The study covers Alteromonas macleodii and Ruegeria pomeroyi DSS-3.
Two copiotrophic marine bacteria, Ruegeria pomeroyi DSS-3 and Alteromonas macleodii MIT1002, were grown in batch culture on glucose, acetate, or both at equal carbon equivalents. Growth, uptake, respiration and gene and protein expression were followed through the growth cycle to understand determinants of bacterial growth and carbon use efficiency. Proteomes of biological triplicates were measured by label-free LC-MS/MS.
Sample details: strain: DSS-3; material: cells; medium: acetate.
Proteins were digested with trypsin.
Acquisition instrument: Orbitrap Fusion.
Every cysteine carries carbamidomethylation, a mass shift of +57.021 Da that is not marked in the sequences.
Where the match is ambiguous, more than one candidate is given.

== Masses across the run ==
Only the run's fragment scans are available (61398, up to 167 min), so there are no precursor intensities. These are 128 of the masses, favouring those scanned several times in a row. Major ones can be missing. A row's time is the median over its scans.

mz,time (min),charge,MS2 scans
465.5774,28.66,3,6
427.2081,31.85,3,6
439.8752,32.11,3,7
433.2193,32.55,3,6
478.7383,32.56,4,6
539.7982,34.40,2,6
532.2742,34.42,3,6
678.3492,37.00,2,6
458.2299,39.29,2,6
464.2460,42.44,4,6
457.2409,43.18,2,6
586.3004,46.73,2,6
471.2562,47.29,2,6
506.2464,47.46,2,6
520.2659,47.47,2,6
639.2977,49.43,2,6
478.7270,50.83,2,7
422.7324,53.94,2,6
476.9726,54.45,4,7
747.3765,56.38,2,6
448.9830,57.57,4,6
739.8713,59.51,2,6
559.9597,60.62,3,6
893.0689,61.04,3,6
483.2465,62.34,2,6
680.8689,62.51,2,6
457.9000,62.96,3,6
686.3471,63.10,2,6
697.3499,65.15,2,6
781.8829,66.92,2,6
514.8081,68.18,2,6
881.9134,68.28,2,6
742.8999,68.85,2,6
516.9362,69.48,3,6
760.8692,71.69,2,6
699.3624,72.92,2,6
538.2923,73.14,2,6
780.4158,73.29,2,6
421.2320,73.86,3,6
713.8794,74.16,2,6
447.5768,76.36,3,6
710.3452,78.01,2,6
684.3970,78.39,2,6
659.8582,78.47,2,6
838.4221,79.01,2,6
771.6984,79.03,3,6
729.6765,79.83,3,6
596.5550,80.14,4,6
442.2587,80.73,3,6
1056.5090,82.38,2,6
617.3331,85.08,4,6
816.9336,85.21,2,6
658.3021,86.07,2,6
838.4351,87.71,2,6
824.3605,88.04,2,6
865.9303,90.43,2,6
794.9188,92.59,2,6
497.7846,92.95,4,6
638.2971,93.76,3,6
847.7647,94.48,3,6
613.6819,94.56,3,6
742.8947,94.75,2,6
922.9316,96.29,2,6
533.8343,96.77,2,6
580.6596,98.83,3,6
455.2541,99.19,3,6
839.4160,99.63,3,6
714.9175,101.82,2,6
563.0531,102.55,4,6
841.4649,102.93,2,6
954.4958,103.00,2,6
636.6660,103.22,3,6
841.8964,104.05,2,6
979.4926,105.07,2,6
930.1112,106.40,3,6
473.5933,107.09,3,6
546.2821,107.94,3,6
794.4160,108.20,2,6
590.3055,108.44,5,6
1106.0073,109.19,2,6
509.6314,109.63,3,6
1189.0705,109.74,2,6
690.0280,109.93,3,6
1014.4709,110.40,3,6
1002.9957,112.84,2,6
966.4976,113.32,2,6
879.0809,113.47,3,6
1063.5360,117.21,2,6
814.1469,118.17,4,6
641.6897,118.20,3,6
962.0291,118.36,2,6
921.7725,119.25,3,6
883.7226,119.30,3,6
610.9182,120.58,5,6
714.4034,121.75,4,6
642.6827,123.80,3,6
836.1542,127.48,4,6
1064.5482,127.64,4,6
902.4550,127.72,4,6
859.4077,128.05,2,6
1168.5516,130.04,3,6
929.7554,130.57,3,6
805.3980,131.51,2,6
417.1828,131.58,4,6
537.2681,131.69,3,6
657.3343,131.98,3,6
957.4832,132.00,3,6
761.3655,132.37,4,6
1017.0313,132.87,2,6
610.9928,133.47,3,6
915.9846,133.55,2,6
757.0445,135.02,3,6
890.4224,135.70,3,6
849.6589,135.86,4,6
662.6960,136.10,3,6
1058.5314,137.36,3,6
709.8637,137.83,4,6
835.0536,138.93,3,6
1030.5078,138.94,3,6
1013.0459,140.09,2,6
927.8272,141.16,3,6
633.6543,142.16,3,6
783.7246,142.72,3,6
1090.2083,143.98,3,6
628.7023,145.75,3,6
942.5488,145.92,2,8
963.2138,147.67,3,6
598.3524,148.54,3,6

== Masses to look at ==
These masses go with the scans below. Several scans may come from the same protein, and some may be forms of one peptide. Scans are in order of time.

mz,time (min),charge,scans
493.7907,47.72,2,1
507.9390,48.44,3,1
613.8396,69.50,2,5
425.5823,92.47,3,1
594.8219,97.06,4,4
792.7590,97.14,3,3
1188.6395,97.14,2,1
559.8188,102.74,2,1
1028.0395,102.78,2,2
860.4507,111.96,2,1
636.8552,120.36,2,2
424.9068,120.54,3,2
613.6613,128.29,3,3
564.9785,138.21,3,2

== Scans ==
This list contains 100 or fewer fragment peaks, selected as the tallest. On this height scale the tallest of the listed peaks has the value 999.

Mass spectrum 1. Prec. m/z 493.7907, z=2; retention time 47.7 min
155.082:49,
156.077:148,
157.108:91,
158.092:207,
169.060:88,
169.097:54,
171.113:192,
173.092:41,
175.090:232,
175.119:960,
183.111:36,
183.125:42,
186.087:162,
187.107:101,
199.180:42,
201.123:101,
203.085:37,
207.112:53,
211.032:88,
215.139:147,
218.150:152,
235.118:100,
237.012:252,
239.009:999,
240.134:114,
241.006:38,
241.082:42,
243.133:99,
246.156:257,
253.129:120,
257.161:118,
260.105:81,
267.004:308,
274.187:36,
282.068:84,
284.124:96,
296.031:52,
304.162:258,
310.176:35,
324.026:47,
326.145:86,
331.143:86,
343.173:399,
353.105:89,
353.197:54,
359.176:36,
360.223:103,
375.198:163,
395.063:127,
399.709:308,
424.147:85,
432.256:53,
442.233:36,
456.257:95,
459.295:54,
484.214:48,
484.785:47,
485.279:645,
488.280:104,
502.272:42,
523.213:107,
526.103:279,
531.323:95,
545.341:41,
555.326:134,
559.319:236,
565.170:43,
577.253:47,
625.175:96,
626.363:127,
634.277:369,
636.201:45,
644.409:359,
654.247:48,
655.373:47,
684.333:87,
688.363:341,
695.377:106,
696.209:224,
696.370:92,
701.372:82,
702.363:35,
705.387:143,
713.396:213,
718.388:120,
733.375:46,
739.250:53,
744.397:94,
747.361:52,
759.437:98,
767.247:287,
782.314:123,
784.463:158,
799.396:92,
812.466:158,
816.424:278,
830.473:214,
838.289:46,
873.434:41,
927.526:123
Candidate: RADLVASVR
Chance of being right: 99%
From: Iron-sulfur cluster assembly transcription factor IscR, putative (SPO2025, Q5LRU9)
Annotated peaks: 175.12 y1; 274.19 y2; 432.26 y4; 531.32 y5; 644.41 y6; 759.44 y7; 830.47 y8; 343.17 b3; 456.26 b4; 555.33 b5; 626.36 b6; 713.40 b7; 812.47 b8; 157.11 y1-H2O; 158.09 y1-NH3; 257.16 y2-NH3; 326.15 b3-NH3; 696.37 b7-NH3; 784.46 a8; 484.79 prec-H2O(2+); 485.28 prec-NH3(2+)
Probably mixed in: AVQEALEAR, 2+, precursor 493.77. Ions: 171.11 b2; 246.16 y2; 375.20 y3; 488.28 y4; 559.32 y5; 688.36 y6; 816.42 y7

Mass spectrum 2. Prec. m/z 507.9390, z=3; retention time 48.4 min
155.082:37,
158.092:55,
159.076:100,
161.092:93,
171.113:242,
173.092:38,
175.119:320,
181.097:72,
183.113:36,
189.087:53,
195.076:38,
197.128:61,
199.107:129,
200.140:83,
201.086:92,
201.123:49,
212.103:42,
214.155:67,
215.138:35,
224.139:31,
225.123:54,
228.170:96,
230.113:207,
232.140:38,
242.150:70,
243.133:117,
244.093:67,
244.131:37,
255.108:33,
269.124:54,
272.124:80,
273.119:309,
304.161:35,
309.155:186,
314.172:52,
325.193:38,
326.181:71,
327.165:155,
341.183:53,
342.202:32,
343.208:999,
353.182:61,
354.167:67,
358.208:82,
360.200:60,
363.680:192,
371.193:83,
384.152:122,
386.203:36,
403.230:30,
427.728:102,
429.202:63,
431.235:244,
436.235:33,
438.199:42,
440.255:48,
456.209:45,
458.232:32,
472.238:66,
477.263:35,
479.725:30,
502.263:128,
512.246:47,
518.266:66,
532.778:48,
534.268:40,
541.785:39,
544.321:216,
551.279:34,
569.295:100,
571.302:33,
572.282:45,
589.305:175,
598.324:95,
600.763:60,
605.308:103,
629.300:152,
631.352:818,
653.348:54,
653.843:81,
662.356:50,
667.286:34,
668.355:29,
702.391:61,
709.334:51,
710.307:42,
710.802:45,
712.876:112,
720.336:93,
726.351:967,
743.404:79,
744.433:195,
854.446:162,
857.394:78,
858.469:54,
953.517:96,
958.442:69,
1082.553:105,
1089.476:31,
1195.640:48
Candidate: PTQLEVKPGNDPAR
Chance of being right: 99%
From: DNA-directed RNA polymerase subunit alpha (rpoA, Q5LW32)
Annotated peaks: 175.12 y1; 343.21 y3; 458.23 y4; 572.28 y5; 629.30 y6; 726.35 y7; 363.68 y7(2+); 854.45 y8; 427.73 y8(2+); 953.52 y9; 477.26 y9(2+); 1082.55 y10; 541.79 y10(2+); 1195.64 y11; 598.32 y11(2+); 662.36 y12(2+); 712.88 y13(2+); 199.11 b2; 327.17 b3; 440.26 b4; 569.30 b5; 668.36 b6; 158.09 y1-NH3; 326.18 y3-NH3; 709.33 y7-NH3; 532.78 y10-H2O(2+); 653.35 y12-H2O(2+); 653.84 y12-NH3(2+); 181.10 b2-H2O; 309.16 b3-H2O; 551.28 b5-H2O; 171.11 a2; 502.26 prec-NH3(3+); 155.08 internal PG; 212.10 internal TQ-H2O; 214.16 internal QL-CO; 215.14 internal LE-CO; 225.12 internal LE-H2O; 228.17 internal VK; 230.11 internal TQ; 242.15 internal QL; 243.13 internal LE; 269.12 internal PGN; 342.20 internal LEV; 353.18 internal QLE-H2O; 371.19 internal QLE; 384.15 internal PGND; 472.24 internal TQLE

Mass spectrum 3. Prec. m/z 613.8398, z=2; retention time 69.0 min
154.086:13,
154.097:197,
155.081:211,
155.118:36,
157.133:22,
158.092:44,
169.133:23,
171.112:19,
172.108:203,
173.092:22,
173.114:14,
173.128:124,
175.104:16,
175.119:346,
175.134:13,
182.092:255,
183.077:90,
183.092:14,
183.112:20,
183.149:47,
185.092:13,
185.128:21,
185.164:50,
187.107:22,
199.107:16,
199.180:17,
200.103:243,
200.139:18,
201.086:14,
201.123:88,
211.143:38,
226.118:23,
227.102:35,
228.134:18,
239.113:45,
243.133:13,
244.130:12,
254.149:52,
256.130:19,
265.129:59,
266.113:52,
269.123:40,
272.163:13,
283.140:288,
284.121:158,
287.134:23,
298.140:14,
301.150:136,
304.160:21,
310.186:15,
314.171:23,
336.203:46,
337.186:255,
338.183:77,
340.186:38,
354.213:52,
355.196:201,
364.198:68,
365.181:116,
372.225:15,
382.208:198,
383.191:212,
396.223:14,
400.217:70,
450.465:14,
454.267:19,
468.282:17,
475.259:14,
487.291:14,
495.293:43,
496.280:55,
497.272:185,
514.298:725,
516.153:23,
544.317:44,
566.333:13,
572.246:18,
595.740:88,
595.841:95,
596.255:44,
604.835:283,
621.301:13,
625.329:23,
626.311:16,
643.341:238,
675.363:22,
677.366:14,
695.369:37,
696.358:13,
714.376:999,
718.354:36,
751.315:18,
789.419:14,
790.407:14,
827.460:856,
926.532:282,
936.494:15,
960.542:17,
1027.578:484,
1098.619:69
Candidate: QATVIAEPLER
Chance of being right: 99%
From: DNA-directed RNA polymerase subunit alpha (rpoA, Q5LW32)
Annotated peaks: 175.12 y1; 304.16 y2; 514.30 y4; 643.34 y5; 714.38 y6; 827.46 y7; 926.53 y8; 1027.58 y9; 1098.62 y10; 200.10 b2; 301.15 b3; 400.22 b4; 158.09 y1-NH3; 287.13 y2-NH3; 497.27 y4-NH3; 625.33 y5-H2O; 626.31 y5-NH3; 182.09 b2-H2O; 183.08 b2-NH3; 283.14 b3-H2O; 284.12 b3-NH3; 382.21 b4-H2O; 383.19 b4-NH3; 495.29 b5-H2O; 496.28 b5-NH3; 566.33 b6-H2O; 695.37 b7-H2O; 696.36 b7-NH3; 172.11 a2; 372.23 a4; 604.84 prec-H2O(2+); 155.08 internal AT-H2O; 157.13 internal IA-CO; 173.09 internal AT; 173.13 internal TV-CO; 183.11 internal TV-H2O; 183.15 internal PL-CO; 185.13 internal IA; 199.11 internal EP-CO; 201.09 internal AE; 201.12 internal TV; 211.14 internal PL; 227.10 internal EP; 243.13 internal LE; 298.14 internal AEP; 314.17 internal IAE; 340.19 internal EPL

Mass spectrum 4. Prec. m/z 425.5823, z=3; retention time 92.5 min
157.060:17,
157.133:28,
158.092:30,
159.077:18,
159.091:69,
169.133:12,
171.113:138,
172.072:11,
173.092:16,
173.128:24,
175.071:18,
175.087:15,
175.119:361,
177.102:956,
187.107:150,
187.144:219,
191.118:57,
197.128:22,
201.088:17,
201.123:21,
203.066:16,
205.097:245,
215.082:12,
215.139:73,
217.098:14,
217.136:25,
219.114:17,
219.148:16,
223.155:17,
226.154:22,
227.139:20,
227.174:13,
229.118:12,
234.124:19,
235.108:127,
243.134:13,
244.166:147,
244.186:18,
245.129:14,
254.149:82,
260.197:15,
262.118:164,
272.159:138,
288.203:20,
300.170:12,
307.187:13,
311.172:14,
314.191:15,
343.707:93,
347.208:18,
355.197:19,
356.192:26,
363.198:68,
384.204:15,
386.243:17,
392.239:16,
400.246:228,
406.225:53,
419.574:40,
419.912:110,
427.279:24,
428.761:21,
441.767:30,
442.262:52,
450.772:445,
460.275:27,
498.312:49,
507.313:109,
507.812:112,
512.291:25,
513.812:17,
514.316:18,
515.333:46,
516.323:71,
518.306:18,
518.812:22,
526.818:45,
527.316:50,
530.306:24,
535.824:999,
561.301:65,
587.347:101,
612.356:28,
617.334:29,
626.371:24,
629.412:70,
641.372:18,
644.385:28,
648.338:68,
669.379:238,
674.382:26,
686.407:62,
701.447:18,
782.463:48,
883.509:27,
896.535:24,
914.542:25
Candidate: GFGLTLGNALRR
Chance of being right: 99%
From: DNA-directed RNA polymerase subunit alpha (rpoA, Q5LW32)
Annotated peaks: 175.12 y1; 686.41 y6; 343.71 y6(2+); 400.25 y7(2+); 450.77 y8(2+); 507.31 y9(2+); 535.82 y10(2+); 205.10 b2; 262.12 b3; 158.09 y1-NH3; 314.19 y2-NH3; 427.28 y3-NH3; 498.31 y4-NH3; 612.36 y5-NH3; 669.38 y6-NH3; 782.46 y7-NH3; 883.51 y8-NH3; 441.77 y8-H2O(2+); 442.26 y8-NH3(2+); 526.82 y10-H2O(2+); 527.32 y10-NH3(2+); 177.10 a2; 234.12 a3; 419.57 prec-H2O(3+); 171.11 internal GL; 172.07 internal GN; 187.14 internal LT-CO; 197.13 internal LT-H2O; 215.14 internal LT; 254.15 internal GLT-H2O; 272.16 internal GLT; 356.19 internal LGNA; 507.81 y9(2+) M+1

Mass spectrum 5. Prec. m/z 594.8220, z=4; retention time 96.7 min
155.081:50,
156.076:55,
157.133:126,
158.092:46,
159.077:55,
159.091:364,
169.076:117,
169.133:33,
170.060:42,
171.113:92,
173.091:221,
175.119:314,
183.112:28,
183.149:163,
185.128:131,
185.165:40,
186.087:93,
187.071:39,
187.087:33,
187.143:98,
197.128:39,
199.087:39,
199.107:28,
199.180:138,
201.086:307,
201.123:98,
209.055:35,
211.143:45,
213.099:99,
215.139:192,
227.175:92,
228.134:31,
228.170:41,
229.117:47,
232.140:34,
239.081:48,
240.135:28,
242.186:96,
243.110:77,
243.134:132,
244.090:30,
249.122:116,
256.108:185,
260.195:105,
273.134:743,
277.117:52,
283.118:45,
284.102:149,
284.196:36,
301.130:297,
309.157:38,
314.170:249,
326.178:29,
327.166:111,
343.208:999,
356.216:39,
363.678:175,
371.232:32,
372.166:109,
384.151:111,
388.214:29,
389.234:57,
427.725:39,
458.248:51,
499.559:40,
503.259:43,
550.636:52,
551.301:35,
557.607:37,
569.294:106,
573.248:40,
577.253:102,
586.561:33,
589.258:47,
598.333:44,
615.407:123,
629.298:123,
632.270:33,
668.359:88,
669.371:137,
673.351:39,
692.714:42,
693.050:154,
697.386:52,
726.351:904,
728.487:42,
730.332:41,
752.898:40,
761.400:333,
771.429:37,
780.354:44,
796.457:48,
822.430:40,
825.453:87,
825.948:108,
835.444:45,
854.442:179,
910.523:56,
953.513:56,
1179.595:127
Against scan 2, the neutral mass is about 854.46 Da heavier. Shared peaks include scan 2's y3, y6, y7, y7(2+), y8, y8(2+), y9 and y11(2+).
Candidate: NWAELIKPTQLEVKPGNDPAR
Chance of being right: 99%
From: DNA-directed RNA polymerase subunit alpha (rpoA, Q5LW32)
Annotated peaks: 175.12 y1; 343.21 y3; 629.30 y6; 726.35 y7; 363.68 y7(2+); 854.44 y8; 427.73 y8(2+); 953.51 y9; 598.33 y11(2+); 761.40 y14(2+); 825.45 y15(2+); 550.64 y15(3+); 692.71 y19(3+); 301.13 b2; 372.17 b3; 158.09 y1-NH3; 326.18 y3-NH3; 283.12 b2-H2O; 284.10 b2-NH3; 273.13 a2; 155.08 internal PG; 171.11 internal PT-CO; 173.09 internal AE-CO; 199.11 internal PT; 199.18 internal LI-CO; 201.09 internal AE; 201.12 internal EV-CO; 215.14 internal EL-CO; 227.18 internal LI; 228.17 internal VK; 229.12 internal EV; 242.19 internal IK; 243.13 internal EL; 309.16 internal PTQ-H2O; 314.17 internal AEL; 327.17 internal PTQ; 356.22 internal ELI; 384.15 internal PGND; 569.29 internal PTQLE; 668.36 internal PTQLEV; 159.09 Imm-W; 825.95 y15(2+) M+1

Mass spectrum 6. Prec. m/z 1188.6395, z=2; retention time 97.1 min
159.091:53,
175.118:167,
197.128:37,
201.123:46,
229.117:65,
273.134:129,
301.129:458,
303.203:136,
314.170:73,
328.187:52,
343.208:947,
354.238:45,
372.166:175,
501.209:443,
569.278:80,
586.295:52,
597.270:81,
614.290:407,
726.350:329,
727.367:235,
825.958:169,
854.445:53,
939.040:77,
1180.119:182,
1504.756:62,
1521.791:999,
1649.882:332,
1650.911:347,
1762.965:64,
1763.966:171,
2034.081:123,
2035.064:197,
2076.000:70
The same neutral mass as scan 5, in a different charge state and at about the same time. Shared peaks include scan 5's b2, b3, y1, y3, y7 and y8.
Candidate: NWAELIKPTQLEVKPGNDPAR
Chance of being right: 99%
From: DNA-directed RNA polymerase subunit alpha (rpoA, Q5LW32)
Annotated peaks: 175.12 y1; 343.21 y3; 726.35 y7; 854.45 y8; 1521.79 y14; 1649.88 y15; 1762.97 y16; 301.13 b2; 372.17 b3; 501.21 b4; 614.29 b5; 727.37 b6; 1650.91 b14; 825.96 b14(2+); 2034.08 b18; 1504.76 y14-NH3; 597.27 b5-NH3; 273.13 a2; 586.30 a5; 1180.12 prec-NH3(2+); 201.12 internal EV-CO; 229.12 internal EV; 314.17 internal AEL; 159.09 Imm-W

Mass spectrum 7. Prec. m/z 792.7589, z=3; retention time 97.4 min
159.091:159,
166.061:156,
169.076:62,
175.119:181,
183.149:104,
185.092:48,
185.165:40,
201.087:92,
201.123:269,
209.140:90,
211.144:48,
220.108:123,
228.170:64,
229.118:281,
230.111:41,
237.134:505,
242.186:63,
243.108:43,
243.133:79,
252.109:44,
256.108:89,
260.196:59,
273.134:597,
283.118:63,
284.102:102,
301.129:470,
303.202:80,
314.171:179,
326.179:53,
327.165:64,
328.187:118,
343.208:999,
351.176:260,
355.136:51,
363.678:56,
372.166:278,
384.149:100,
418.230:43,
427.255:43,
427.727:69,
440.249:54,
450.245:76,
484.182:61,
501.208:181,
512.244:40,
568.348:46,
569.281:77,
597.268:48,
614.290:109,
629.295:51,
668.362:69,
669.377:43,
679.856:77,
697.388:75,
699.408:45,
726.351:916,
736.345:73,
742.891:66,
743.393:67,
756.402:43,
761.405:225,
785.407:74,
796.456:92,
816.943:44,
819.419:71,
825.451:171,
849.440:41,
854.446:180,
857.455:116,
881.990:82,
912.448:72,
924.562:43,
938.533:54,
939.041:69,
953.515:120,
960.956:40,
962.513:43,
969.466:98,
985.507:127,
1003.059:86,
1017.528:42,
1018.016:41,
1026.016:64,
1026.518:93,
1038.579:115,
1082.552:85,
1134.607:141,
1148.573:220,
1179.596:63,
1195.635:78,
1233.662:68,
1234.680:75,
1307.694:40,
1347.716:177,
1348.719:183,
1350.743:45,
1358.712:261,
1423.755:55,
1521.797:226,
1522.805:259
Same neutral mass as scan 5, at another charge. The peaks in common include scan 5's y6, y7, y7(2+), y8, y8(2+), y9, y14(2+) and y15(2+).
Candidate: NWAELIKPTQLEVKPGNDPAR
Chance of being right: 99%
From: DNA-directed RNA polymerase subunit alpha (rpoA, Q5LW32)
Annotated peaks: 175.12 y1; 343.21 y3; 629.30 y6; 726.35 y7; 363.68 y7(2+); 854.45 y8; 427.73 y8(2+); 953.52 y9; 1082.55 y10; 1195.64 y11; 1521.80 y14; 761.41 y14(2+); 825.45 y15(2+); 881.99 y16(2+); 938.53 y17(2+); 1003.06 y18(2+); 1038.58 y19(2+); 301.13 b2; 372.17 b3; 501.21 b4; 614.29 b5; 1423.76 b12; 1017.53 b18(2+); 326.18 y3-NH3; 283.12 b2-H2O; 284.10 b2-NH3; 355.14 b3-NH3; 484.18 b4-NH3; 597.27 b5-NH3; 273.13 a2; 201.09 internal AE; 201.12 internal EV-CO; 228.17 internal VK; 229.12 internal EV; 230.11 internal TQ; 242.19 internal IK; 243.13 internal EL; 314.17 internal AEL; 327.17 internal PTQ; 384.15 internal PGND; 427.26 internal AELI; 440.25 internal PTQL; 668.36 internal PTQLEV; 159.09 Imm-W; 939.04 y17(2+) M+1; 1522.81 y14 M+1

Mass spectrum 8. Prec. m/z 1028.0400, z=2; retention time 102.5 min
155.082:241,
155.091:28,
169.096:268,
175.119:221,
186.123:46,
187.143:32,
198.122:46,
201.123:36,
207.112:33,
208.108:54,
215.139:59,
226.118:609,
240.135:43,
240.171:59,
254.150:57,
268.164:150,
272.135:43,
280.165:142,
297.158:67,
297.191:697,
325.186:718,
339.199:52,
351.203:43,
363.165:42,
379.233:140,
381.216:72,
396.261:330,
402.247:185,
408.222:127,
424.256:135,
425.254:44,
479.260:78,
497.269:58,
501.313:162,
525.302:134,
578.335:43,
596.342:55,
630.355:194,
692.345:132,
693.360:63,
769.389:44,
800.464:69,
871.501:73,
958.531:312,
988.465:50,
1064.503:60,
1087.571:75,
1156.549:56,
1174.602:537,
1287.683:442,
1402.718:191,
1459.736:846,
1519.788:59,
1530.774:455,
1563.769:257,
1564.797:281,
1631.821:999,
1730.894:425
Candidate: GPAVVTAGDISESAGIEVLNR
Chance of being right: 99%
From: DNA-directed RNA polymerase subunit alpha (rpoA, Q5LW32)
Annotated peaks: 175.12 y1; 402.25 y3; 501.31 y4; 630.36 y5; 800.46 y7; 871.50 y8; 958.53 y9; 1087.57 y10; 1174.60 y11; 1287.68 y12; 1402.72 y13; 1459.74 y14; 1530.77 y15; 1631.82 y16; 1730.89 y17; 155.08 b2; 226.12 b3; 325.19 b4; 424.26 b5; 525.30 b6; 596.34 b7; 272.14 y2-NH3; 208.11 b3-H2O; 578.34 b7-H2O; 198.12 a3; 297.19 a4; 396.26 a5; 169.10 internal PA; 201.12 internal VT; 268.16 internal PAV

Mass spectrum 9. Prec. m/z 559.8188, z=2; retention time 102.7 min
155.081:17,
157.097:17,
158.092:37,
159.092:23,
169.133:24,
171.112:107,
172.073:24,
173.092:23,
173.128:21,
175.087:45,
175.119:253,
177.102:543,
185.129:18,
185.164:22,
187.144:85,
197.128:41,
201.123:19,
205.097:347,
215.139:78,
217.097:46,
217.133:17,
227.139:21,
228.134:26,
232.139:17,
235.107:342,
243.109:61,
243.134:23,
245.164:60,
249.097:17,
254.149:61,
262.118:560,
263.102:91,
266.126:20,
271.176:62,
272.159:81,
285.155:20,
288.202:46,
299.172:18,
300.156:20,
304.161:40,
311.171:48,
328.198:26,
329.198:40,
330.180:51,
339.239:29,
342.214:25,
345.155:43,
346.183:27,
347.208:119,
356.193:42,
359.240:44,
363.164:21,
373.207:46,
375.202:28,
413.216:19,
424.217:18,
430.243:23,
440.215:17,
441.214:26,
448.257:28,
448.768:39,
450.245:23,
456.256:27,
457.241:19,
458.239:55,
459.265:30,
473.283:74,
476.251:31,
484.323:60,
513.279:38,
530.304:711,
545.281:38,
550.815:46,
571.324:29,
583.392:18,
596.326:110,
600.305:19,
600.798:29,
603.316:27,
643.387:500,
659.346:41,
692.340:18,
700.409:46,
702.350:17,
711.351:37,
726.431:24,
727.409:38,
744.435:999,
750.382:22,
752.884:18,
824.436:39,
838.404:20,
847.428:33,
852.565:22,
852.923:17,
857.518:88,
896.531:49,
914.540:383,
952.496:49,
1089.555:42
Against scan 4, the neutral mass is about 156.10 Da lighter. Recurring here: scan 4's b2, b3 and y1. Moved by the same mass: scan 4's y6 to 530.30 (y5 here).
Candidate: GFGLTLGNALR
Chance of being right: 99%
From: DNA-directed RNA polymerase subunit alpha (rpoA, Q5LW32)
Annotated peaks: 175.12 y1; 288.20 y2; 359.24 y3; 473.28 y4; 530.30 y5; 643.39 y6; 744.44 y7; 857.52 y8; 914.54 y9; 205.10 b2; 262.12 b3; 375.20 b4; 476.25 b5; 158.09 y1-NH3; 271.18 y2-NH3; 342.21 y3-NH3; 456.26 y4-NH3; 513.28 y5-NH3; 726.43 y7-H2O; 727.41 y7-NH3; 896.53 y9-H2O; 448.77 y9-H2O(2+); 458.24 b5-H2O; 571.32 b6-H2O; 177.10 a2; 347.21 a4; 448.26 a5; 550.82 prec-H2O(2+); 171.11 internal GL; 172.07 internal GN; 185.13 internal AL; 187.14 internal LT-CO; 197.13 internal LT-H2O; 215.14 internal LT; 243.11 internal GNA; 254.15 internal GLT-H2O; 272.16 internal GLT; 285.16 internal LGN; 299.17 internal NAL; 356.19 internal LGNA
Probably mixed in: DFVGIEATSVQHQIDHLNGR, 4+, precursor 559.78. Ions: 232.14 y2; 263.10 b2; 346.18 y3; 459.27 y4; 596.33 y5; 711.35 y6; 824.44 y7; 952.50 y8; 1089.56 y9

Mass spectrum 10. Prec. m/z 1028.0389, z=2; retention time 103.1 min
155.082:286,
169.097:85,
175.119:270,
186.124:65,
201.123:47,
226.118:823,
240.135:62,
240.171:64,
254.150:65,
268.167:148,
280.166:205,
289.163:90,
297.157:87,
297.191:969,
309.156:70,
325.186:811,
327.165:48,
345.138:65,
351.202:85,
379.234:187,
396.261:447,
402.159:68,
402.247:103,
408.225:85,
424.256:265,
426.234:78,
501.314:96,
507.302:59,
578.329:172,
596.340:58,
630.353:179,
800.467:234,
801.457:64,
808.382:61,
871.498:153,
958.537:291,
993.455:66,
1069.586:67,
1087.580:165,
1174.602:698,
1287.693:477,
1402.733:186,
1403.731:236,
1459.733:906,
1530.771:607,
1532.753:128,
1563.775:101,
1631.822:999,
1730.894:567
Same precursor as scan 8. Recurring here: scan 8's y10, y11, y12, y13, y14, y15, y16 and y17.
Candidate: GPAVVTAGDISESAGIEVLNR
Chance of being right: 99%
From: DNA-directed RNA polymerase subunit alpha (rpoA, Q5LW32)
Annotated peaks: 175.12 y1; 289.16 y2; 402.25 y3; 501.31 y4; 630.35 y5; 800.47 y7; 871.50 y8; 958.54 y9; 1087.58 y10; 1174.60 y11; 1287.69 y12; 1402.73 y13; 1459.73 y14; 1530.77 y15; 1631.82 y16; 1730.89 y17; 155.08 b2; 226.12 b3; 325.19 b4; 424.26 b5; 596.34 b7; 507.30 b6-H2O; 578.33 b7-H2O; 297.19 a4; 396.26 a5; 169.10 internal PA; 201.12 internal VT; 268.17 internal PAV; 345.14 internal TAGD; 1403.73 y13 M+1

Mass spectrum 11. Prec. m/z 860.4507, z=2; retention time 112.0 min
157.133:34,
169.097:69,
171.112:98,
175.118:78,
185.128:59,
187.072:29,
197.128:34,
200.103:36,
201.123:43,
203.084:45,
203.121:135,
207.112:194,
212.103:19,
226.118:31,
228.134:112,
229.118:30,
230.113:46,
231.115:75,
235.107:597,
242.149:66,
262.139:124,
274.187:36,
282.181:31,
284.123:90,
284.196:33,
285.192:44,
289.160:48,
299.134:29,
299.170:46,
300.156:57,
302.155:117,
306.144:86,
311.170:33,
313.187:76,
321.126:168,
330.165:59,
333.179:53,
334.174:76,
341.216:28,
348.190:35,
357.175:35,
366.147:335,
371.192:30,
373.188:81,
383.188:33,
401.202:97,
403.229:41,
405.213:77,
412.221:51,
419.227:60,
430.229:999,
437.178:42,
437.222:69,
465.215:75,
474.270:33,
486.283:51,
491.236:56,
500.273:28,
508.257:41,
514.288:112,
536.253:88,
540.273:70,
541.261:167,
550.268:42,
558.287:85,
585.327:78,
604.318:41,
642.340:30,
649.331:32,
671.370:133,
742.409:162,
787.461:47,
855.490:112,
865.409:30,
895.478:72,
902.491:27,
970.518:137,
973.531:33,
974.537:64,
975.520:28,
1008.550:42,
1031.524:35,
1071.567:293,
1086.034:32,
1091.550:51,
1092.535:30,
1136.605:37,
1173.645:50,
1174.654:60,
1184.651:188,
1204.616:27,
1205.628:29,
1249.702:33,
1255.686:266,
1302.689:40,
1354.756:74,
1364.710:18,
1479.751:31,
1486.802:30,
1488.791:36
Candidate: YAMVALTDIALQPADK
Chance of being right: 99%
From: Iron-sulfur cluster assembly transcription factor IscR, putative (SPO2025, Q5LRU9)
Annotated peaks: 262.14 y2; 333.18 y3; 430.23 y4; 558.29 y5; 671.37 y6; 742.41 y7; 855.49 y8; 970.52 y9; 1071.57 y10; 1184.65 y11; 1255.69 y12; 1354.76 y13; 235.11 b2; 366.15 b3; 465.22 b4; 536.25 b5; 649.33 b6; 865.41 b8; 412.22 y4-H2O; 540.27 y5-H2O; 541.26 y5-NH3; 1031.52 b10-H2O; 207.11 a2; 437.22 a4; 508.26 a5; 157.13 internal AL-CO; 169.10 internal PA; 185.13 internal AL; 187.07 internal AD; 201.12 internal DI-CO; 203.08 internal AM; 203.12 internal MV-CO; 226.12 internal QP; 229.12 internal DI; 231.12 internal MV; 284.12 internal PAD; 284.20 internal VAL; 300.16 internal DIA; 302.16 internal AMV; 313.19 internal ALQ; 330.17 internal LTD; 373.19 internal AMVA; 401.20 internal ALTD
Probably mixed in: VAAGLPMSFTQDDLQINGHAIEVR, 3+, precursor 861.44. Ions: 171.11 b2; 175.12 y1; 242.15 b3; 274.19 y2; 299.17 b4; 403.23 y3; 895.48 y8; 1008.55 y9; 1249.70 y11; 1479.75 y13

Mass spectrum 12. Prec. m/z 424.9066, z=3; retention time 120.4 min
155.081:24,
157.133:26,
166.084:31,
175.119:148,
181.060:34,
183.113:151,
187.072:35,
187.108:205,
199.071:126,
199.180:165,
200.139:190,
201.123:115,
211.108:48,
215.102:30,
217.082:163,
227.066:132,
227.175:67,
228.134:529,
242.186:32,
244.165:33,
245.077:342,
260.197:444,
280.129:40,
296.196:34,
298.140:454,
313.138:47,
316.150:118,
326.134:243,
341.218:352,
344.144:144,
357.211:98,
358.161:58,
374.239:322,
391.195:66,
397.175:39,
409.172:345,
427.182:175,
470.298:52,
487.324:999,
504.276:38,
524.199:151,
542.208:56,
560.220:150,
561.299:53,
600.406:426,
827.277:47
Candidate: EDVTDIILNLK
Chance of being right: 99%
From: DNA-directed RNA polymerase subunit alpha (rpoA, Q5LW32)
Annotated peaks: 260.20 y2; 374.24 y3; 487.32 y4; 244.17 y4(2+); 600.41 y5; 245.08 b2; 344.14 b3; 560.22 b5; 242.19 y2-H2O; 357.21 y3-NH3; 470.30 y4-NH3; 227.07 b2-H2O; 326.13 b3-H2O; 427.18 b4-H2O; 542.21 b5-H2O; 217.08 a2; 316.15 a3; 183.11 internal VT-H2O; 187.11 internal DV-CO; 199.18 internal II-CO; 200.14 internal LN-CO; 201.12 internal VT; 215.10 internal DV; 227.18 internal II; 228.13 internal LN; 341.22 internal ILN

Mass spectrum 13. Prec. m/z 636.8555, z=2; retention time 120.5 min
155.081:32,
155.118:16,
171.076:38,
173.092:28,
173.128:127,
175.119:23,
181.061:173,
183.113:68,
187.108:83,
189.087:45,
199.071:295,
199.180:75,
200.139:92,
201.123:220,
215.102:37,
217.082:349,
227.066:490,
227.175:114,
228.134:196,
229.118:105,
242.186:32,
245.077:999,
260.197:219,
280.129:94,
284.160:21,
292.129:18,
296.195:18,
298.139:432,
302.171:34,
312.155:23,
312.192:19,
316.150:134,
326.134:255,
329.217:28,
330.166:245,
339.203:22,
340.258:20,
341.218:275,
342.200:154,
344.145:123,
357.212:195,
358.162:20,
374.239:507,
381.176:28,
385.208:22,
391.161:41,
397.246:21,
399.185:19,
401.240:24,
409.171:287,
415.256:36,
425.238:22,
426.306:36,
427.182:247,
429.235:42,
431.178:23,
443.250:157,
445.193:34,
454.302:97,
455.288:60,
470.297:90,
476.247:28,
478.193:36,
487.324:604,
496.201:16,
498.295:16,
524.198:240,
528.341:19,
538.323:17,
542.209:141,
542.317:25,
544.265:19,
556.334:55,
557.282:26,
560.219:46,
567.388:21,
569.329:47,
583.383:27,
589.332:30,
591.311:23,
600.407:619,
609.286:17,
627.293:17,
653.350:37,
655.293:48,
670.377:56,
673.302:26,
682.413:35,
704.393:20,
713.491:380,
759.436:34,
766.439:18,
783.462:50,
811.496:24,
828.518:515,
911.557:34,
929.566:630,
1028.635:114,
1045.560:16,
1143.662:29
Same neutral mass as scan 12, at another charge and at about the same time. The peaks in common include scan 12's b2, b3, b5, y2, y3, y4 and y5.
Candidate: EDVTDIILNLK
Chance of being right: 99%
From: DNA-directed RNA polymerase subunit alpha (rpoA, Q5LW32)
Annotated peaks: 260.20 y2; 374.24 y3; 487.32 y4; 600.41 y5; 713.49 y6; 828.52 y7; 929.57 y8; 1028.64 y9; 1143.66 y10; 245.08 b2; 344.15 b3; 445.19 b4; 560.22 b5; 673.30 b6; 242.19 y2-H2O; 357.21 y3-NH3; 470.30 y4-NH3; 583.38 y5-NH3; 811.50 y7-NH3; 911.56 y8-H2O; 227.07 b2-H2O; 326.13 b3-H2O; 427.18 b4-H2O; 542.21 b5-H2O; 655.29 b6-H2O; 217.08 a2; 316.15 a3; 187.11 internal DV-CO; 199.18 internal II-CO; 200.14 internal LN-CO; 215.10 internal DV; 227.18 internal II; 228.13 internal LN; 229.12 internal DI; 312.16 internal TDI-H2O; 330.17 internal TDI; 340.26 internal IIL; 341.22 internal ILN; 342.20 internal DII; 429.24 internal VTDI; 431.18 internal DVTD; 443.25 internal TDII; 454.30 internal IILN; 455.29 internal DIIL
Probably mixed in: SLAAYQLLASQGLLTAER, 3+, precursor 635.69. Ions: 175.12 y1; 201.12 b2; 476.25 y4; 589.33 y5; 759.44 y7; 1045.56 y10

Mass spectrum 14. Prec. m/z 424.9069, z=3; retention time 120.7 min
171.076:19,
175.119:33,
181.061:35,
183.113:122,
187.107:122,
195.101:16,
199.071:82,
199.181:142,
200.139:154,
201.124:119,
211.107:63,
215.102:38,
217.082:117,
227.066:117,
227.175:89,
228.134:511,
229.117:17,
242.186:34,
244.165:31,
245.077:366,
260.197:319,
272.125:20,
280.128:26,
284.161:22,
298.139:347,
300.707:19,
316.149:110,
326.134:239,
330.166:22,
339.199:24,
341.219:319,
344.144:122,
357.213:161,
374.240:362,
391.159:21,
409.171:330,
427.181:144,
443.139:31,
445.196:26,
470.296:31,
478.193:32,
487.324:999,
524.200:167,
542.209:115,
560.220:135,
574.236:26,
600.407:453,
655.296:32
The same precursor as scan 12 and at about the same time. Shared peaks include scan 12's b2, b3, b5, y2, y3, y4, y4(2+) and y5.
Candidate: EDVTDIILNLK
Chance of being right: 99%
From: DNA-directed RNA polymerase subunit alpha (rpoA, Q5LW32)
Annotated peaks: 260.20 y2; 374.24 y3; 487.32 y4; 244.17 y4(2+); 600.41 y5; 300.71 y5(2+); 245.08 b2; 344.14 b3; 445.20 b4; 560.22 b5; 242.19 y2-H2O; 357.21 y3-NH3; 470.30 y4-NH3; 227.07 b2-H2O; 326.13 b3-H2O; 427.18 b4-H2O; 542.21 b5-H2O; 655.30 b6-H2O; 217.08 a2; 316.15 a3; 183.11 internal VT-H2O; 187.11 internal DV-CO; 199.18 internal II-CO; 200.14 internal LN-CO; 201.12 internal VT; 215.10 internal DV; 227.18 internal II; 228.13 internal LN; 229.12 internal DI; 330.17 internal TDI; 341.22 internal ILN

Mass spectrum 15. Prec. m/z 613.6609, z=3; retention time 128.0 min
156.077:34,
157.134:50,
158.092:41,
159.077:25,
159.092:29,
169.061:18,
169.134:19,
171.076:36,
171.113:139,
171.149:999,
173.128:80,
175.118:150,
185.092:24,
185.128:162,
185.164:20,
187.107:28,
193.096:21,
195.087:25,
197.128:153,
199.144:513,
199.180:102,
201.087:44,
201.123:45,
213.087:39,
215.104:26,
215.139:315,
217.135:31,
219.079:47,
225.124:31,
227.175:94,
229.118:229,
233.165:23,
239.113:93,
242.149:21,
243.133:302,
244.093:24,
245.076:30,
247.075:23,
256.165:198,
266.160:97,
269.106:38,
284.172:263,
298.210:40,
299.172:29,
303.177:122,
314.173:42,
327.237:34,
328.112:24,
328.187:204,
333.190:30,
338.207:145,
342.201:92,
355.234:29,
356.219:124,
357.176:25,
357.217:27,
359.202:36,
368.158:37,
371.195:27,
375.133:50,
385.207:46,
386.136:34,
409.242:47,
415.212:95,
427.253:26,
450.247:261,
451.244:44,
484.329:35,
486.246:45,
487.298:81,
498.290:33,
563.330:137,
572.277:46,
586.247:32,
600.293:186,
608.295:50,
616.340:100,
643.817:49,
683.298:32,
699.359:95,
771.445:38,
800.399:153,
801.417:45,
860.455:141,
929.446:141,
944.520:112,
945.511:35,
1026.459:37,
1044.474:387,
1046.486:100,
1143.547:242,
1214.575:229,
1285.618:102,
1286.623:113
Candidate: VVEILAAVDETVNAMHK
Chance of being right: 99%
From: Iron-sulfur cluster assembly transcription factor IscR, putative (SPO2025, Q5LRU9)
Annotated peaks: 284.17 y2; 415.21 y3; 486.25 y4; 600.29 y5; 699.36 y6; 800.40 y7; 929.45 y8; 1044.47 y9; 1143.55 y10; 572.28 y10(2+); 1214.58 y11; 1285.62 y12; 199.14 b2; 328.19 b3; 266.16 y2-H2O; 1026.46 y9-H2O; 171.15 a2; 157.13 internal LA-CO; 171.11 internal AV; 173.13 internal TV-CO; 185.13 internal LA; 187.11 internal VD-CO; 199.18 internal IL-CO; 201.12 internal TV; 215.10 internal VD; 215.14 internal EI-CO; 225.12 internal EI-H2O; 227.18 internal IL; 229.12 internal VE; 242.15 internal AAV; 243.13 internal EI; 245.08 internal DE; 256.17 internal LAA; 269.11 internal MH; 298.21 internal ILA; 338.21 internal EIL-H2O; 342.20 internal VEI; 355.23 internal LAAV; 356.22 internal EIL; 357.18 internal AAVD; 427.25 internal EILA; 1286.62 y12 M+1

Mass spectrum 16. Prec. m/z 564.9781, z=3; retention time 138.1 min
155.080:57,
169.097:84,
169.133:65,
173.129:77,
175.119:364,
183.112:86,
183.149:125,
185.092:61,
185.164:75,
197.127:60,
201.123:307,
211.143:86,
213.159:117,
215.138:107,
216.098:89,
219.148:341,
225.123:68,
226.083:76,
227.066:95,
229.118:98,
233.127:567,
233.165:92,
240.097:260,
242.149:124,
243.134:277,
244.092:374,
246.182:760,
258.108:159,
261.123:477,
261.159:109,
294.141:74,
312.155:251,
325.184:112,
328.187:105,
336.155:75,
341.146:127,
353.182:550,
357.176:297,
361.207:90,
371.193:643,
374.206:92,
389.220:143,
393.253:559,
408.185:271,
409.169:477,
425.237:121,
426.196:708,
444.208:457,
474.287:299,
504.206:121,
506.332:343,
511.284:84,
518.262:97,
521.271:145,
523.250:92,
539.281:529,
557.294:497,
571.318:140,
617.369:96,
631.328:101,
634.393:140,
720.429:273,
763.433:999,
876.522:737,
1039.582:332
Candidate: QDISLPYLEQLFVK
Chance of being right: 99%
From: Iron-sulfur cluster assembly transcription factor IscR, putative (SPO2025, Q5LRU9)
Annotated peaks: 246.18 y2; 393.25 y3; 197.13 y3(2+); 506.33 y4; 634.39 y5; 763.43 y6; 876.52 y7; 1039.58 y8; 244.09 b2; 357.18 b3; 444.21 b4; 557.29 b5; 617.37 y5-NH3; 511.28 y8-H2O(2+); 226.08 b2-H2O; 227.07 b2-NH3; 426.20 b4-H2O; 539.28 b5-H2O; 216.10 a2; 173.13 internal IS-CO; 183.11 internal IS-H2O; 183.15 internal LP-CO; 201.12 internal IS; 211.14 internal LP; 215.14 internal LE-CO; 225.12 internal LE-H2O; 229.12 internal DI; 233.13 internal PY-CO; 233.17 internal LF-CO; 240.10 internal EQ-H2O; 242.15 internal QL; 243.13 internal LE; 258.11 internal EQ; 261.12 internal PY; 261.16 internal LF; 353.18 internal LEQ-H2O; 371.19 internal LEQ; 374.21 internal LPY; 389.22 internal QLF; 518.26 internal EQLF

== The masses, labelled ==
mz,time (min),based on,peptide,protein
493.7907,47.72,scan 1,RADLVASVR,"Iron-sulfur cluster assembly transcription factor IscR, putative (Q5LRU9)"
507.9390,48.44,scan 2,PTQLEVKPGNDPAR,rpoA
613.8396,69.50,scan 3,QATVIAEPLER,rpoA
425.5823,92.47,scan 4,GFGLTLGNALRR,rpoA
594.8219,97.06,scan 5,NWAELIKPTQLEVKPGNDPAR,rpoA
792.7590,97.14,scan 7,NWAELIKPTQLEVKPGNDPAR,rpoA
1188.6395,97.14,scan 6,NWAELIKPTQLEVKPGNDPAR,rpoA
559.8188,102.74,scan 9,GFGLTLGNALR,rpoA
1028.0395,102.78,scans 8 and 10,GPAVVTAGDISESAGIEVLNR,rpoA
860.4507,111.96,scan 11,YAMVALTDIALQPADK,"Iron-sulfur cluster assembly transcription factor IscR, putative (Q5LRU9)"
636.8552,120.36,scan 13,EDVTDIILNLK,rpoA
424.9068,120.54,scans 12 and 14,EDVTDIILNLK,rpoA
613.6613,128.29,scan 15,VVEILAAVDETVNAMHK,"Iron-sulfur cluster assembly transcription factor IscR, putative (Q5LRU9)"
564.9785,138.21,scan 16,QDISLPYLEQLFVK,"Iron-sulfur cluster assembly transcription factor IscR, putative (Q5LRU9)"

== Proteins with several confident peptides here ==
- Scans 1, 11, 15 and 16: 4 peptides of Iron-sulfur cluster assembly transcription factor IscR, putative (SPO2025, Q5LRU9). These scans cover residues 9-24, 35-48, 51-59 and 76-92 of its 152 residues.
- Scans 2, 3, 4, 5, 6, 7, 8, 9, 10, 12, 13 and 14: 7 peptides of DNA-directed RNA polymerase subunit alpha (rpoA, Q5LW32). These scans cover residues 5-48, 79-89 and 109-129 of its 338 residues.